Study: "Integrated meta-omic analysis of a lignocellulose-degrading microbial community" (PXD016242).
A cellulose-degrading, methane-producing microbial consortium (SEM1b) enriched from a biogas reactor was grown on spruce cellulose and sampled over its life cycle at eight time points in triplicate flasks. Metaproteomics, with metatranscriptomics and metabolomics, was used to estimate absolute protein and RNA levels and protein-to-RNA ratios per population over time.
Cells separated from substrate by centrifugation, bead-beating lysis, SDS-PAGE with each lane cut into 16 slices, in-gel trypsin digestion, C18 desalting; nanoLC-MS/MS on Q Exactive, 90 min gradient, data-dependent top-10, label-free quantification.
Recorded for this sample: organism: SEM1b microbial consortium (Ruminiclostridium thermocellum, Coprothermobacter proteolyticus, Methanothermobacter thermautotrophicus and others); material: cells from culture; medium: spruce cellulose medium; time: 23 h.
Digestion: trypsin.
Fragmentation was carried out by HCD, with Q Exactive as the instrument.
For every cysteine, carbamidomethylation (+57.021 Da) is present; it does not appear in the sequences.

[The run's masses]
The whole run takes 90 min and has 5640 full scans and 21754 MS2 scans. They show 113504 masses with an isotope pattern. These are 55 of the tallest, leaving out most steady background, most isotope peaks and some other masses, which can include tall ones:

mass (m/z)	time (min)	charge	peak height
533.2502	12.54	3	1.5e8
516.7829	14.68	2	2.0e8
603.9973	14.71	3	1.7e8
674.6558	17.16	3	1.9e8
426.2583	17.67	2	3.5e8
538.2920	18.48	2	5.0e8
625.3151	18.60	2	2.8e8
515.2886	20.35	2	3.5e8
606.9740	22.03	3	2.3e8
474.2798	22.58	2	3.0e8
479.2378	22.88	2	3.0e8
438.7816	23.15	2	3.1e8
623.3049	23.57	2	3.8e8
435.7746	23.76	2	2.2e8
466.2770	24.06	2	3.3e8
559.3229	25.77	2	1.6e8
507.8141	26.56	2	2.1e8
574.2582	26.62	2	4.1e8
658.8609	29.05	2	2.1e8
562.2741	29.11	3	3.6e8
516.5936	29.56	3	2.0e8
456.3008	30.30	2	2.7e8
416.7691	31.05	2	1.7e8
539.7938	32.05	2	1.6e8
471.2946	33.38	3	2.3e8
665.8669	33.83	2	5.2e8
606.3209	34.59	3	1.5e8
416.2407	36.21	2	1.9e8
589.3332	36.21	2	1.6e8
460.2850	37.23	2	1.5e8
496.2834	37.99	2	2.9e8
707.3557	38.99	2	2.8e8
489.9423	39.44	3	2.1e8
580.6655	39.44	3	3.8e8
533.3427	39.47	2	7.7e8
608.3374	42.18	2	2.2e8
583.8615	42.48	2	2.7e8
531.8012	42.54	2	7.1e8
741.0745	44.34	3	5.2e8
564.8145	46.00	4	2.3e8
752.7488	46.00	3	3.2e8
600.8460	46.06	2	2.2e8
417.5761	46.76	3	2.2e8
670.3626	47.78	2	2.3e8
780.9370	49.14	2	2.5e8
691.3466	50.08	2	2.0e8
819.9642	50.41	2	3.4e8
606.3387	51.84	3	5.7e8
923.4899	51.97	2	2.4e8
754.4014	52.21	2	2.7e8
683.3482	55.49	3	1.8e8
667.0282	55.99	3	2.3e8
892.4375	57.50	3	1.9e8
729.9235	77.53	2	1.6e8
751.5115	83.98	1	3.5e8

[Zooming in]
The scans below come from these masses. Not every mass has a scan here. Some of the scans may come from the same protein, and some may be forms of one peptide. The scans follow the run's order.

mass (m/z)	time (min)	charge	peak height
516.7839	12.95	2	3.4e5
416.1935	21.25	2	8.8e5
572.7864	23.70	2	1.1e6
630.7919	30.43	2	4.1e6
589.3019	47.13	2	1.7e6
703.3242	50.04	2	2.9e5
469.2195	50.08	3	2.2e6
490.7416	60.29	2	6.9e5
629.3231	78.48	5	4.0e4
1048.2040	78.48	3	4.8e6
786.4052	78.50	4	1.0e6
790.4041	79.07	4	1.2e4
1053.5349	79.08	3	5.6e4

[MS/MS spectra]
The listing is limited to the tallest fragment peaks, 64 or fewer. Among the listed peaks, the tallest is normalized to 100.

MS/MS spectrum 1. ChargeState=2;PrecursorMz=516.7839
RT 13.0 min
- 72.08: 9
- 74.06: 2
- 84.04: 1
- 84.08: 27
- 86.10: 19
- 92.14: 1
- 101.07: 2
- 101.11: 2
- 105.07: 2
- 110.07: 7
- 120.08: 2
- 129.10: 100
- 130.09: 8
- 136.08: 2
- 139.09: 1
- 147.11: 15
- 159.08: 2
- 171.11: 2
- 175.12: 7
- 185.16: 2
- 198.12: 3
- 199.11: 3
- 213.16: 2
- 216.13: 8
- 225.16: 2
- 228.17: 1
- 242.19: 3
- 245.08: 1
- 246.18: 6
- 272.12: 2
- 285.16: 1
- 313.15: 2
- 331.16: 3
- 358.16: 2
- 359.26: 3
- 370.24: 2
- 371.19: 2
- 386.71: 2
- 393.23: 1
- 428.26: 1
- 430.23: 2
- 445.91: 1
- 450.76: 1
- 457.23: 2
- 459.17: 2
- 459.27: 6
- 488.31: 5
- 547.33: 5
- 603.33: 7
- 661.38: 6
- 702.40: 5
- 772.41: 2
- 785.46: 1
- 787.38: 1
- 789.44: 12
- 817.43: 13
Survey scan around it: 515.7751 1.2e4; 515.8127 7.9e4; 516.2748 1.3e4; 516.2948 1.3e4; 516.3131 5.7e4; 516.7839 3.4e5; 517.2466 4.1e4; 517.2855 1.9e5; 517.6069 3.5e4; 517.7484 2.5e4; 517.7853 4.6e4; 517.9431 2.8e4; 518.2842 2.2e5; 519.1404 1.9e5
Peaks accounted for:
- y1 +K, 147.11
- y2 +V, 246.18
- y3 +I, 359.26
- y4 +E, 488.31
- y5 +D, 603.33
- y6 +V, 702.40
- y7 +D, 817.43
- b2 +SK, 216.13
- b3 +D, 331.16
- b4 +V, 430.23
- b7 +DEI, 787.38
- y1-H2O, 129.10
- y1-NH3, 130.09
- y2-H2O, 228.17
- b2-H2O, 198.12
- b2-NH3, 199.11
- b3-H2O, 313.15
- DEI internal, 358.16
- VDEI internal, 457.23
- DVDE internal, 459.17
- V immonium, 72.08
- E-H2O immonium, 84.04
- K-NH3 immonium, 84.08
- L/I immonium, 86.10
- K immonium, 101.11
Leading candidate: SKDVDEIVK
ID confidence: 99%
Alternatives: nothing close
Probable co-eluting peptide: LKQNPFKR (2+), giving y1 175.12, b2 242.19, b3 370.24, y4 547.33, y5 661.38, y6 789.44

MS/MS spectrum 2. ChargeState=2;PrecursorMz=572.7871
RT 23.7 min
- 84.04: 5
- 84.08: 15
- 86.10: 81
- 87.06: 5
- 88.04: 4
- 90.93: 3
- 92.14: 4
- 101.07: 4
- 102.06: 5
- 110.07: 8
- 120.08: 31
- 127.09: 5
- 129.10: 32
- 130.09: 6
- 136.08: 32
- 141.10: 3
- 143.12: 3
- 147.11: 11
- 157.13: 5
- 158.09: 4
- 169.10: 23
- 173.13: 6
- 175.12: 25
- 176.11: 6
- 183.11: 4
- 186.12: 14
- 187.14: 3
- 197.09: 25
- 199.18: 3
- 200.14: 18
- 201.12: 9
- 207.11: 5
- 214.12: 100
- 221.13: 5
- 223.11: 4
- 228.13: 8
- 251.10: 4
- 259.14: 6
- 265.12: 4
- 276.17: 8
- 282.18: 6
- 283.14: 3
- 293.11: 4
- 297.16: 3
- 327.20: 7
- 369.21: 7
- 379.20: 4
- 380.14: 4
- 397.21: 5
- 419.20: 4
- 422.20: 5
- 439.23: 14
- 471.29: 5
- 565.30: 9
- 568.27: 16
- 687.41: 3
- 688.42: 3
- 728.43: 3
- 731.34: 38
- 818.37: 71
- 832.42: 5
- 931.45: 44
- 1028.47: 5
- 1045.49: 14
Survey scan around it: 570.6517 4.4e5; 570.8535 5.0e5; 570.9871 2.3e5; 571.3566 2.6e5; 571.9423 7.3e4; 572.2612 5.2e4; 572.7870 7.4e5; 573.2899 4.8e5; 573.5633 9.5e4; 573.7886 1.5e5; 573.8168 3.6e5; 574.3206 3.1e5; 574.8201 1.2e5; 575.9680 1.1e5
Peaks accounted for:
- y1 +R, 175.12
- y2 +T, 276.17
- y3 +Y, 439.23
- y4 +E, 568.27
- y5 +Y, 731.34
- y6 +S, 818.37
- y7 +L, 931.45
- y8 +N, 1045.49
- b2 +VN, 214.12
- b3 +L, 327.20
- y1-NH3, 158.09
- y2-NH3, 259.14
- y3-NH3, 422.20
- y8-NH3, 1028.47
- b2-NH3, 197.09
- b4-NH3, 397.21
- a2, 186.12
- LS-CO internal, 173.13
- LS-H2O internal, 183.11
- NL-CO internal, 200.14
- LS internal, 201.12
- SY-CO internal, 223.11
- NL internal, 228.13
- SY internal, 251.10
- YT internal, 265.12
- YE internal, 293.11
- SYE internal, 380.14
- E-H2O immonium, 84.04
- L/I immonium, 86.10
- N immonium, 87.06
- E immonium, 102.06
- Y immonium, 136.08
Leading candidate: VNLSYEYTR
ID confidence: 99%
Alternatives: nothing close

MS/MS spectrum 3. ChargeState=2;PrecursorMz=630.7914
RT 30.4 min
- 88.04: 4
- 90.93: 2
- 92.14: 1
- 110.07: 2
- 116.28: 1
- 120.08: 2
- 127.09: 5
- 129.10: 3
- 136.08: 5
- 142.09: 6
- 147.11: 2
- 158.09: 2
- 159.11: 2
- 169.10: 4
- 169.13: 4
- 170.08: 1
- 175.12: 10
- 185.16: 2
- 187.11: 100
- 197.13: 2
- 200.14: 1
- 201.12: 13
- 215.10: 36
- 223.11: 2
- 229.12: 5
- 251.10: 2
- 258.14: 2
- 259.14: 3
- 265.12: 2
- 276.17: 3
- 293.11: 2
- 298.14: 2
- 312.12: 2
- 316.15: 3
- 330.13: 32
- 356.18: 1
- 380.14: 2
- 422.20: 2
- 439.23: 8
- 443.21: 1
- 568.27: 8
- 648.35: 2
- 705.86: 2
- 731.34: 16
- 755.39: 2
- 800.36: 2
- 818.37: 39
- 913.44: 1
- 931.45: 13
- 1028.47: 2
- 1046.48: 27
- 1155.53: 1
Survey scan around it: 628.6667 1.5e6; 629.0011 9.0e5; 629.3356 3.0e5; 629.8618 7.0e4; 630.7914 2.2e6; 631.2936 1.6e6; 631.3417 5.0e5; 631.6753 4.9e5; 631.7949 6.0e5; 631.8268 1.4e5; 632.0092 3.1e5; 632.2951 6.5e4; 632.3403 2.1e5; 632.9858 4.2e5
Relative to scan 2, this peptide measures about 116.01 Da heavier. Recurring here: that scan's y1, y2, y3, y4, y5, y6 and y7. Shifted by that mass: that scan's b2 to 330.13 (b3 here), b3 to 443.21 (b4 here).
Peaks accounted for:
- y1 +R, 175.12
- y2 +T, 276.17
- y3 +Y, 439.23
- y4 +E, 568.27
- y5 +Y, 731.34
- y6 +S, 818.37
- y7 +L, 931.45
- y8 +N[+0.9840], 1046.48
- b2 +DV, 215.10
- b3 +N[+0.9840], 330.13
- b4 +L, 443.21
- y1-NH3, 158.09
- y2-NH3, 259.14
- y3-NH3, 422.20
- y6-H2O, 800.36
- y7-H2O, 913.44
- y8-H2O, 1028.47
- b3-H2O, 312.12
- a1, 88.04
- a2, 187.11
- LS internal, 201.12
- SY-CO internal, 223.11
- N[+0.9840]L internal, 229.12
- SY internal, 251.10
- YT internal, 265.12
- YE internal, 293.11
- N[+0.9840]LS-H2O internal, 298.14
- N[+0.9840]LS internal, 316.15
- SYE internal, 380.14
- Y immonium, 136.08
Leading candidate: DVN[+0.9840]LSYEYTR
ID confidence: 99%
Alternatives: nothing close

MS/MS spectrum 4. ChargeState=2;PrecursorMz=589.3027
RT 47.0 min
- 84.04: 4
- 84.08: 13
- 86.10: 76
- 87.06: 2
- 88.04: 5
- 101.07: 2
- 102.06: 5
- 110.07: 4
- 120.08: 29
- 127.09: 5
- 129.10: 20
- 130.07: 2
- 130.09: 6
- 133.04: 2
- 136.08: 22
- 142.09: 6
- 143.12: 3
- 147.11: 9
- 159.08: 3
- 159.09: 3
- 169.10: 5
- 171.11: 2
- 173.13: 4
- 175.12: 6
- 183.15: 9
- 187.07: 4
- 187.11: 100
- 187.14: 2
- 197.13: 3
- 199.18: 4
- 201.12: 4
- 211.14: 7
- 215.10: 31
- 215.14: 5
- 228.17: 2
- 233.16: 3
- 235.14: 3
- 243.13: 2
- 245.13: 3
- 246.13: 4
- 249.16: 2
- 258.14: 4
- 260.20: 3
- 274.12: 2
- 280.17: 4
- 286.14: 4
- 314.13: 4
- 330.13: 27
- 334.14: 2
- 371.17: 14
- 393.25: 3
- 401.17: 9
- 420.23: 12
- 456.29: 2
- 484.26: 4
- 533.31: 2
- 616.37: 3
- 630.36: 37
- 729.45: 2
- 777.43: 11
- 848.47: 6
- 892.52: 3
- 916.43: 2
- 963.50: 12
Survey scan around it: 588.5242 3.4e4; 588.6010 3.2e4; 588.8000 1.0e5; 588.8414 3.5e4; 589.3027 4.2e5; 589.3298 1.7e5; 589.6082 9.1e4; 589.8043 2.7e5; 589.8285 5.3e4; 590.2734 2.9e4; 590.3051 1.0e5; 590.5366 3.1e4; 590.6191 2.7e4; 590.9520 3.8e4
Peaks accounted for:
- y1 +K, 147.11
- y2 +I, 260.20
- y3 +C, 420.23
- y4 +L, 533.31
- y5 +P, 630.36
- y6 +F, 777.43
- y7 +A, 848.47
- y8 +D, 963.50
- b2 +DV, 215.10
- b3 +D, 330.13
- b4 +A, 401.17
- y1-H2O, 129.10
- y1-NH3, 130.09
- a1, 88.04
- a2, 187.11
- DA-CO internal, 159.08
- PL-CO internal, 183.15
- DA internal, 187.07
- PL internal, 211.14
- FP internal, 245.13
- LC-CO internal, 246.13
- LC internal, 274.12
- VDA internal, 286.14
- DAF internal, 334.14
- PLC internal, 371.17
- PLCI internal, 484.26
- K-NH3 immonium, 84.08
- L/I immonium, 86.10
- F immonium, 120.08
- C(cam) immonium, 133.04
Leading candidate: DVDAFPLCIK
ID confidence: 99%
Alternatives: nothing close

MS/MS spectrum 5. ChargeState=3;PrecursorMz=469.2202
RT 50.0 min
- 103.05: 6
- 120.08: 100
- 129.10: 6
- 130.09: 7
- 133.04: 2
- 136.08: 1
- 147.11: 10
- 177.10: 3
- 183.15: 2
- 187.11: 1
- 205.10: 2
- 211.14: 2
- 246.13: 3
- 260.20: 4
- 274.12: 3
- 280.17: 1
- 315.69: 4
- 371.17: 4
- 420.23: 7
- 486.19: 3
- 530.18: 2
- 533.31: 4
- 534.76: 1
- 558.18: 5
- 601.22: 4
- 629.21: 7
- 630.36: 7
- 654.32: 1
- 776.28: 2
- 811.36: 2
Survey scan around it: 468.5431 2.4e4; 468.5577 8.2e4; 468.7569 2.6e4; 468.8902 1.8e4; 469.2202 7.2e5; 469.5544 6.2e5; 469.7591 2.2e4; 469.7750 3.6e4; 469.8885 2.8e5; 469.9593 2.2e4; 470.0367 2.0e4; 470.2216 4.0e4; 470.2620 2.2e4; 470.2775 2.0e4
Compared with scan 4, the neutral mass is about 228.05 Da heavier. Shared peaks include that scan's y1, y2, y3, y4 and y5. Shifted by that mass: that scan's b3 to 558.18 (b5 here), b4 to 629.21 (b6 here).
Peaks accounted for:
- y1 +K, 147.11
- y2 +I, 260.20
- y3 +C, 420.23
- y4 +L, 533.31
- y5 +P, 630.36
- y5²⁺, 315.69
- b2 +FG, 205.10
- b5 +DVD[+23.9581], 558.18
- b6 +A, 629.21
- b7 +F, 776.28
- y1-H2O, 129.10
- y1-NH3, 130.09
- y9-H2O²⁺, 534.76
- a2, 177.10
- a5, 530.18
- a6, 601.22
- PL-CO internal, 183.15
- PL internal, 211.14
- LC-CO internal, 246.13
- LC internal, 274.12
- PLC internal, 371.17
- F immonium, 120.08
- C(cam) immonium, 133.04
Leading candidate: FGDVDAFPLCIK with an aluminium ion in place of three protons (+23.958 Da) (unlocalised)
ID confidence: 90%
Alternatives: nothing close

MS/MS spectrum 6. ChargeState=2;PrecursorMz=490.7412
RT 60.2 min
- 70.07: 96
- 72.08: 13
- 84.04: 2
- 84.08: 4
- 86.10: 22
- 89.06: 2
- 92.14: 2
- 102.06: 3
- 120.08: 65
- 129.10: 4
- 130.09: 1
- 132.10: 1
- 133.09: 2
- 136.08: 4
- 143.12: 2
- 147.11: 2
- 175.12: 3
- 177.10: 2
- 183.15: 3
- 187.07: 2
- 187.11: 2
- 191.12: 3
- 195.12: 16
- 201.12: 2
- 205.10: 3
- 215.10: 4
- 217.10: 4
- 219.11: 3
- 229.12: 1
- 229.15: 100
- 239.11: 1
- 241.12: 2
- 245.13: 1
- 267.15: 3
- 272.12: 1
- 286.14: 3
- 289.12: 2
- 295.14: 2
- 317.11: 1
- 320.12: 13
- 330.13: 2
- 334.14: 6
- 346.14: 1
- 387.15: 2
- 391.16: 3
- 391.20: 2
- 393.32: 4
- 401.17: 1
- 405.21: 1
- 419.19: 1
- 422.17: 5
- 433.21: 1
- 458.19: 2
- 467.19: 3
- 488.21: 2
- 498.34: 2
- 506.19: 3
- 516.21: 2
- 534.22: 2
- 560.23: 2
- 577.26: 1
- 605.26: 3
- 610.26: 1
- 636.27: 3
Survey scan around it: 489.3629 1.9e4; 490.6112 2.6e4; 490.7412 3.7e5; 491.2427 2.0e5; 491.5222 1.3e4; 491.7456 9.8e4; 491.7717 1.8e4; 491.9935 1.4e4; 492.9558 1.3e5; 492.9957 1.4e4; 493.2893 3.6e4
Peaks accounted for:
- y1 +L, 132.10
- y2 +P, 229.15
- b2 +FG, 205.10
- b3 +D, 320.12
- b4 +V, 419.19
- b5 +D, 534.22
- b6 +A, 605.26
- b5-H2O, 516.21
- a2, 177.10
- a4, 391.20
- a6, 577.26
- DA internal, 187.07
- DV-CO internal, 187.11
- AF-CO internal, 191.12
- DV internal, 215.10
- AF internal, 219.11
- FP internal, 245.13
- GDV internal, 272.12
- VDA internal, 286.14
- DVD internal, 330.13
- DAF internal, 334.14
- GDVD internal, 387.15
- DVDA internal, 401.17
- VDAF internal, 433.21
- P immonium, 70.07
- V immonium, 72.08
- L/I immonium, 86.10
- F immonium, 120.08
Leading candidate: FGDVDAFPL
ID confidence: 99%
Alternatives: nothing close

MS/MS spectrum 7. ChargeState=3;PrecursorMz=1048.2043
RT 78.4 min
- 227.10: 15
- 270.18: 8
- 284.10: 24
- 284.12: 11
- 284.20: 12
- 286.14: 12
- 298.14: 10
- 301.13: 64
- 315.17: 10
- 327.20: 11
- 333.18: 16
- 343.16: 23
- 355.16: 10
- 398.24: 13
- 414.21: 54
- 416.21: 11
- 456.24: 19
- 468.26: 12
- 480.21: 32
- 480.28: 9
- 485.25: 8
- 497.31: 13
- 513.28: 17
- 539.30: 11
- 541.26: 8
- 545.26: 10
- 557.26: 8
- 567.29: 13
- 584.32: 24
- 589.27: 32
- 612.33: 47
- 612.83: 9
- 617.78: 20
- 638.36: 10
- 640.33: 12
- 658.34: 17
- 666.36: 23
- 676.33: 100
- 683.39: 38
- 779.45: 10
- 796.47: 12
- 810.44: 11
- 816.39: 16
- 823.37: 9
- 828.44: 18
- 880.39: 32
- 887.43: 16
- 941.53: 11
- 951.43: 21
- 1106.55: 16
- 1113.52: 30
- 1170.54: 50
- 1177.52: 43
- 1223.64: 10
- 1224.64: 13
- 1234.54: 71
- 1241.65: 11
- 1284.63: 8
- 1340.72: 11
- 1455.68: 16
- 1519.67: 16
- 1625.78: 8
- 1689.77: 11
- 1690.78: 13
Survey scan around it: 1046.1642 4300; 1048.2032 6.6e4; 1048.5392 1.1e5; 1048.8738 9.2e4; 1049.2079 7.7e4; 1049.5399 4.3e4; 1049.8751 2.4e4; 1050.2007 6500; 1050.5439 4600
Peaks accounted for:
- y3 +EGK, 333.18
- y4 +M[+15.9949], 480.21
- y6 +PV, 676.33
- y7 +M[+15.9949], 823.37
- y8 +G, 880.39
- y9 +A, 951.43
- y11 +PE, 1177.52
- y11²⁺, 589.27
- y12 +G, 1234.54
- y12²⁺, 617.78
- y15 +GDI, 1519.67
- y17 +GL, 1689.77
- b2 +WN, 301.13
- b3 +L, 414.21
- b4 +V, 513.28
- b5 +A, 584.32
- b6 +V, 683.39
- b7 +I, 796.47
- b12, 1241.65
- b13 +V, 1340.72
- y3-H2O, 315.17
- y4-CH4SO, 416.21
- y6-CH4SO, 612.33
- y8-CH4SO, 816.39
- y9-CH4SO, 887.43
- y11-CH4SO, 1113.52
- y12-CH4SO, 1170.54
- y15-CH4SO, 1455.68
- y17-CH4SO, 1625.78
- b2-NH3, 284.10
- b5-NH3, 567.29
- b6-NH3, 666.36
- b7-NH3, 779.45
- b12-H2O, 1223.64
- PE internal, 227.10
- VAV internal, 270.18
- GPE internal, 284.12
- LVA internal, 284.20
- LGD internal, 286.14
- PEA internal, 298.14
- NLV internal, 327.20
- GLGD internal, 343.16
- GPEA internal, 355.16
- NLVA internal, 398.24
- b12-H2O isotope, 1224.64
- y17 isotope, 1690.78
Leading candidate: WNLVAVITDGTAVLGLGDIGPEAGM[+15.9949]PVM[+15.9949]EGK
ID confidence: 99%
Alternatives: nothing close

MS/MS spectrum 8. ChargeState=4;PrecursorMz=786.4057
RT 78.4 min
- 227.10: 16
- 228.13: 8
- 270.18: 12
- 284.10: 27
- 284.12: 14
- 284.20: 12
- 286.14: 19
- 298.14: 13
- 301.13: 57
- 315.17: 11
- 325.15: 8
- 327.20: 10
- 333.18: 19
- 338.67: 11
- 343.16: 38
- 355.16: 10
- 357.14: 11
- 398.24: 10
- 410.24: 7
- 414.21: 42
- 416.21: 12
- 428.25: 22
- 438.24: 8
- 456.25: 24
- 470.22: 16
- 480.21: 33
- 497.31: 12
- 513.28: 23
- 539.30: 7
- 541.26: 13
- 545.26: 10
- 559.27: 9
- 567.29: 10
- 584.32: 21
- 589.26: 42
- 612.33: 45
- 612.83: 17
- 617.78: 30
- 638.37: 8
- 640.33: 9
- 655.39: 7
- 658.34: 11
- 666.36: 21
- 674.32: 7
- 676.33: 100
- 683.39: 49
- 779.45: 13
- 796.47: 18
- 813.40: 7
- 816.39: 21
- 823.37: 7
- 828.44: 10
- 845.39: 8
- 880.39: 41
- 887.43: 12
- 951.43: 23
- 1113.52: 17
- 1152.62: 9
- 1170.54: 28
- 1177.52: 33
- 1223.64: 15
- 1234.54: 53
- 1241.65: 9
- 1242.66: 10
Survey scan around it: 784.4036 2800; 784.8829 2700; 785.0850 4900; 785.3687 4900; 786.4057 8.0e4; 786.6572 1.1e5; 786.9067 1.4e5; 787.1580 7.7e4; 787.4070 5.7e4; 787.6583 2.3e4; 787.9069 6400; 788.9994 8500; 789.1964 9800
Same neutral mass as scan 7, in a different charge state and at about the same time. The peaks in common include scan 7's y6, y7, y8, y9, y11, y11²⁺, y12 and y12²⁺.
Peaks accounted for:
- y3 +EGK, 333.18
- y4 +M[+15.9949], 480.21
- y6 +PV, 676.33
- y6²⁺, 338.67
- y7 +M[+15.9949], 823.37
- y8 +G, 880.39
- y9 +A, 951.43
- y11 +PE, 1177.52
- y11²⁺, 589.26
- y12 +G, 1234.54
- y12²⁺, 617.78
- y13²⁺ +I, 674.32
- y17²⁺, 845.39
- b2 +WN, 301.13
- b3 +L, 414.21
- b4 +V, 513.28
- b5 +A, 584.32
- b6 +V, 683.39
- b7 +I, 796.47
- b12, 1241.65
- y3-H2O, 315.17
- y4-CH4SO, 416.21
- y6-CH4SO, 612.33
- y8-CH4SO, 816.39
- y9-CH4SO, 887.43
- y11-CH4SO, 1113.52
- y12-CH4SO, 1170.54
- y17-CH4SO²⁺, 813.40
- b2-NH3, 284.10
- b5-NH3, 567.29
- b6-NH3, 666.36
- b7-NH3, 779.45
- b12-H2O, 1223.64
- a6, 655.39
- PE internal, 227.10
- NL internal, 228.13
- VAV internal, 270.18
- GPE internal, 284.12
- LVA internal, 284.20
- LGD internal, 286.14
- PEA internal, 298.14
- NLV internal, 327.20
- GLGD internal, 343.16
- GPEA internal, 355.16
- NLVA internal, 398.24
- b12 isotope, 1242.66
Leading candidate: WNLVAVITDGTAVLGLGDIGPEAGM[+15.9949]PVM[+15.9949]EGK
ID confidence: 99%
Alternatives: nothing close

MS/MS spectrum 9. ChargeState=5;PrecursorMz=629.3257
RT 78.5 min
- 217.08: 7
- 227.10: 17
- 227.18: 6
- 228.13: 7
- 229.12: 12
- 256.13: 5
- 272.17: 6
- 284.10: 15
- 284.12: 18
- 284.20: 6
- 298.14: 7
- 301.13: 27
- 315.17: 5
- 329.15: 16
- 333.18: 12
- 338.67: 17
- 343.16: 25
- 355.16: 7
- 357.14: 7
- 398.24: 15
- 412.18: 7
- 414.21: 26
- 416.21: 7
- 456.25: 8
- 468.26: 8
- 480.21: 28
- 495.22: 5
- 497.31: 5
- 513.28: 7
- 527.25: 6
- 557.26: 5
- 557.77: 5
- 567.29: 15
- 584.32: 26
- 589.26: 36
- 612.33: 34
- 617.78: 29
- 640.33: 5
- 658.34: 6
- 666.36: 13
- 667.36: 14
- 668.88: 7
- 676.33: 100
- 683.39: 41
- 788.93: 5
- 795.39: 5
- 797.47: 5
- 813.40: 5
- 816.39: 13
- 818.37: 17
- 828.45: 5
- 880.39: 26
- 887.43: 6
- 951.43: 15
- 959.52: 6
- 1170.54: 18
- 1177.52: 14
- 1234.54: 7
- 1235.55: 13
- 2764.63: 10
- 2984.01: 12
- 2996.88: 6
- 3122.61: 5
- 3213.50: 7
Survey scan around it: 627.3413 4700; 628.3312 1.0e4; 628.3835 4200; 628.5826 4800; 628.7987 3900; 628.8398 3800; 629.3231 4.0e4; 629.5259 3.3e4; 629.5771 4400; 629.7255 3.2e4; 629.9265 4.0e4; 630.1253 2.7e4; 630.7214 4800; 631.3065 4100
Same neutral mass as scan 7, at another charge and at about the same time. Shared peaks include that scan's y4, y6, y8, y9, y11, y11²⁺, y12 and y12²⁺.
Peaks accounted for:
- y3 +EGK, 333.18
- y4 +M[+15.9949], 480.21
- y6 +PV, 676.33
- y6²⁺, 338.67
- y7²⁺ +M[+15.9949], 412.18
- y8 +G, 880.39
- y9 +A, 951.43
- y11 +PE, 1177.52
- y11²⁺, 589.26
- y12 +G, 1234.54
- y12²⁺, 617.78
- b2 +WN, 301.13
- b3 +L, 414.21
- b4 +V, 513.28
- b5 +A, 584.32
- b6 +V, 683.39
- y3-H2O, 315.17
- y4-CH4SO, 416.21
- y6-CH4SO, 612.33
- y8-CH4SO, 816.39
- y9-CH4SO, 887.43
- y11-CH4SO²⁺, 557.26
- y12-CH4SO, 1170.54
- b2-NH3, 284.10
- b5-NH3, 567.29
- b6-NH3, 666.36
- TD internal, 217.08
- PE internal, 227.10
- NL internal, 228.13
- DI internal, 229.12
- GPE internal, 284.12
- LVA internal, 284.20
- PEA internal, 298.14
- GLGD internal, 343.16
- GPEA internal, 355.16
- NLVA internal, 398.24
- y11-CH4SO²⁺ isotope, 557.77
Leading candidate: WNLVAVITDGTAVLGLGDIGPEAGM[+15.9949]PVM[+15.9949]EGK
ID confidence: 90%
Alternatives: nothing close

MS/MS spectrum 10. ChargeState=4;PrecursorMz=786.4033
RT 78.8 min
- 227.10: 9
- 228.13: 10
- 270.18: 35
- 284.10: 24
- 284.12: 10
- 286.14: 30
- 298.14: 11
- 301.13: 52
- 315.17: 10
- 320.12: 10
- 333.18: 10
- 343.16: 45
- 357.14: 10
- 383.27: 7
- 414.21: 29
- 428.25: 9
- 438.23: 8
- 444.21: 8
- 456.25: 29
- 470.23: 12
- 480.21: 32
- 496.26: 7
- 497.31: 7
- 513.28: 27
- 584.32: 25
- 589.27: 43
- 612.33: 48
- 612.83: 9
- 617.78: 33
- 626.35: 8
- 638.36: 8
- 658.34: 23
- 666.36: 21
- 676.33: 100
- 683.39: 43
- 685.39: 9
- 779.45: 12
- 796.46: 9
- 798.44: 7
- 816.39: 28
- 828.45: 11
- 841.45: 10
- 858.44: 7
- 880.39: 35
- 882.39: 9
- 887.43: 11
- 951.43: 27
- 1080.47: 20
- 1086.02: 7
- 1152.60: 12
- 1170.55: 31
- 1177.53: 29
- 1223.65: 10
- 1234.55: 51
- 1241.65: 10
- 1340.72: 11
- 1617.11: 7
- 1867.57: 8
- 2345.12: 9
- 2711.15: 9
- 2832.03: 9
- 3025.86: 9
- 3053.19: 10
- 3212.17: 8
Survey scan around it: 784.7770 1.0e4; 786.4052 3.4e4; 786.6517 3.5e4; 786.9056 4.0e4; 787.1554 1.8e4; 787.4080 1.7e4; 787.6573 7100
Same neutral mass as scan 7, in a different charge state and at about the same time. Recurring here: scan 7's y4, y6, y8, y9, y11, y11²⁺, y12 and y12²⁺.
Peaks accounted for:
- y3 +EGK, 333.18
- y4 +M[+15.9949], 480.21
- y6 +PV, 676.33
- y8 +GM[+15.9949], 880.39
- y9 +A, 951.43
- y10 +E, 1080.47
- y11 +P, 1177.53
- y11²⁺, 589.27
- y12 +G, 1234.55
- y12²⁺, 617.78
- b2 +WN, 301.13
- b3 +L, 414.21
- b4 +V, 513.28
- b5 +A, 584.32
- b6 +V, 683.39
- b12, 1241.65
- b13 +V, 1340.72
- y3-H2O, 315.17
- y6-CH4SO, 612.33
- y8-CH4SO, 816.39
- y9-CH4SO, 887.43
- y12-CH4SO, 1170.55
- b2-NH3, 284.10
- b4-NH3, 496.26
- b6-NH3, 666.36
- b7-NH3, 779.45
- b11-H2O, 1152.60
- b12-H2O, 1223.65
- PE internal, 227.10
- NL internal, 228.13
- VAV internal, 270.18
- GPE internal, 284.12
- LGD internal, 286.14
- PEA internal, 298.14
- GLGD internal, 343.16
- LVAV internal, 383.27
Leading candidate: WNLVAVITDGTAVLGLGDIGPEAGM[+15.9949]PVM[+15.9949]EGK
ID confidence: 99%
Alternatives: nothing close

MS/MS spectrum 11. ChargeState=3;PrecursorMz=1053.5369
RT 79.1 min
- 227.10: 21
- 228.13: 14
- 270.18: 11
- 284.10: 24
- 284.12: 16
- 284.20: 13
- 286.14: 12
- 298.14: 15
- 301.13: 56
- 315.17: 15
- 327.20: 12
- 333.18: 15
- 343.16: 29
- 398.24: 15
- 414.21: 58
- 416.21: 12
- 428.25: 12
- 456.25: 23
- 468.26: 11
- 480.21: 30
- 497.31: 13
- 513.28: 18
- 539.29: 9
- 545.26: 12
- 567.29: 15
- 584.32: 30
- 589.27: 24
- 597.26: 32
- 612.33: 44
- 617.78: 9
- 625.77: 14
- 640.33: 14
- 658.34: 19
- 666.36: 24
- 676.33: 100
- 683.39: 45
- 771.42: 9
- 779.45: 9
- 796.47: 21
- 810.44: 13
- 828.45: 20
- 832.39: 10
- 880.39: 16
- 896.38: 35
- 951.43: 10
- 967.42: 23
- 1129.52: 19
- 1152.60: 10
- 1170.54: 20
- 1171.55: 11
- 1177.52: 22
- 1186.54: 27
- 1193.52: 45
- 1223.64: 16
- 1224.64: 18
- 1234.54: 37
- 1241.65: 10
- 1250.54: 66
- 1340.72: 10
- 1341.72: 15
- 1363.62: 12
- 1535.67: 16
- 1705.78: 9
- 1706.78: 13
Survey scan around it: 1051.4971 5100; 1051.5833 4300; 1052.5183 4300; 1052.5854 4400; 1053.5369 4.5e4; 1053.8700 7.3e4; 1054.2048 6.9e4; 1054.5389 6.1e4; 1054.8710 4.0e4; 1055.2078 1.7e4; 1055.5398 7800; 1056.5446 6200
Compared with scan 8, this peptide measures about 16.00 Da heavier. Shared peaks include that scan's b4, b5, b6, b7, b12, y3, y4 and y6. Shifted by that mass, divided by the ion's charge: scan 8's y8 to 896.38, y9 to 967.42, y11 to 1193.52, y11²⁺ to 597.26, y12 to 1250.54.
Peaks accounted for:
- y3 +EGK, 333.18
- y4 +M[+15.9949], 480.21
- y6 +PV, 676.33
- y8 +GM[+31.9898], 896.38
- y9 +A, 967.42
- y11 +PE, 1193.52
- y11²⁺, 597.26
- y12 +G, 1250.54
- y12²⁺, 625.77
- y13 +I, 1363.62
- y15 +GD, 1535.67
- y17 +GL, 1705.78
- b2 +WN, 301.13
- b3 +L, 414.21
- b4 +V, 513.28
- b5 +A, 584.32
- b6 +V, 683.39
- b7 +I, 796.47
- b12, 1241.65
- b13 +V, 1340.72
- y3-H2O, 315.17
- y4-CH4SO, 416.21
- y6-CH4SO, 612.33
- y8-CH4SO, 832.39
- y11-CH4SO, 1129.52
- y12-CH4SO, 1186.54
- b2-NH3, 284.10
- b5-NH3, 567.29
- b6-NH3, 666.36
- b7-NH3, 779.45
- b11-H2O, 1152.60
- b12-H2O, 1223.64
- PE internal, 227.10
- NL internal, 228.13
- VAV internal, 270.18
- GPE internal, 284.12
- LVA internal, 284.20
- LGD internal, 286.14
- PEA internal, 298.14
- NLV internal, 327.20
- GLGD internal, 343.16
- NLVA internal, 398.24
- b12-H2O isotope, 1224.64
- b13 isotope, 1341.72
- y17 isotope, 1706.78
Leading candidate: WNLVAVITDGTAVLGLGDIGPEAGM[+31.9898]PVM[+15.9949]EGK
ID confidence: 90%
Alternatives: nothing close

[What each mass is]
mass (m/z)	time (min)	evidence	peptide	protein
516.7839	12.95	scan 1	SKDVDEIVK	Malic protein NAD-binding protein (A3DCA3)
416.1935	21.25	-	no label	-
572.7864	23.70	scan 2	VNLSYEYTR	Malic protein NAD-binding protein (A3DCA3)
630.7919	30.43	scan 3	DVN[+0.9840]LSYEYTR	Malic protein NAD-binding protein (A3DCA3)
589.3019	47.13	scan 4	DVDAFPLCIK	Malic protein NAD-binding protein (A3DCA3)
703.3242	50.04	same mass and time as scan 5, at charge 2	FGDVDAFPLCIK + an aluminium ion in place of three protons (+23.958 Da) (site open)	Malic protein NAD-binding protein (A3DCA3)
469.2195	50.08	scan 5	FGDVDAFPLCIK + an aluminium ion in place of three protons (+23.958 Da) (site open)	Malic protein NAD-binding protein (A3DCA3)
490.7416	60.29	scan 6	FGDVDAFPL	Malic protein NAD-binding protein (A3DCA3)
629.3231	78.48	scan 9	WNLVAVITDGTAVLGLGDIGPEAGM[+15.9949]PVM[+15.9949]EGK	Malic protein NAD-binding protein (A3DCA3)
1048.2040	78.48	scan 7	WNLVAVITDGTAVLGLGDIGPEAGM[+15.9949]PVM[+15.9949]EGK	Malic protein NAD-binding protein (A3DCA3)
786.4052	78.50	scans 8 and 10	WNLVAVITDGTAVLGLGDIGPEAGM[+15.9949]PVM[+15.9949]EGK	Malic protein NAD-binding protein (A3DCA3)
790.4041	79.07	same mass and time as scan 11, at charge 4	WNLVAVITDGTAVLGLGDIGPEAGM[+31.9898]PVM[+15.9949]EGK	Malic protein NAD-binding protein (A3DCA3)
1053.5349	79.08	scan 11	WNLVAVITDGTAVLGLGDIGPEAGM[+31.9898]PVM[+15.9949]EGK	Malic protein NAD-binding protein (A3DCA3)

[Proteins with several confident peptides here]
- Scans 1, 2, 3, 4, 5, 6, 7, 8, 9, 10 and 11: 7 peptides of Malic protein NAD-binding protein (Cthe_0344, A3DCA3, Acetivibrio thermocellus). These scans cover residues 50-59, 61-91 and 98-118 of its 390 residues.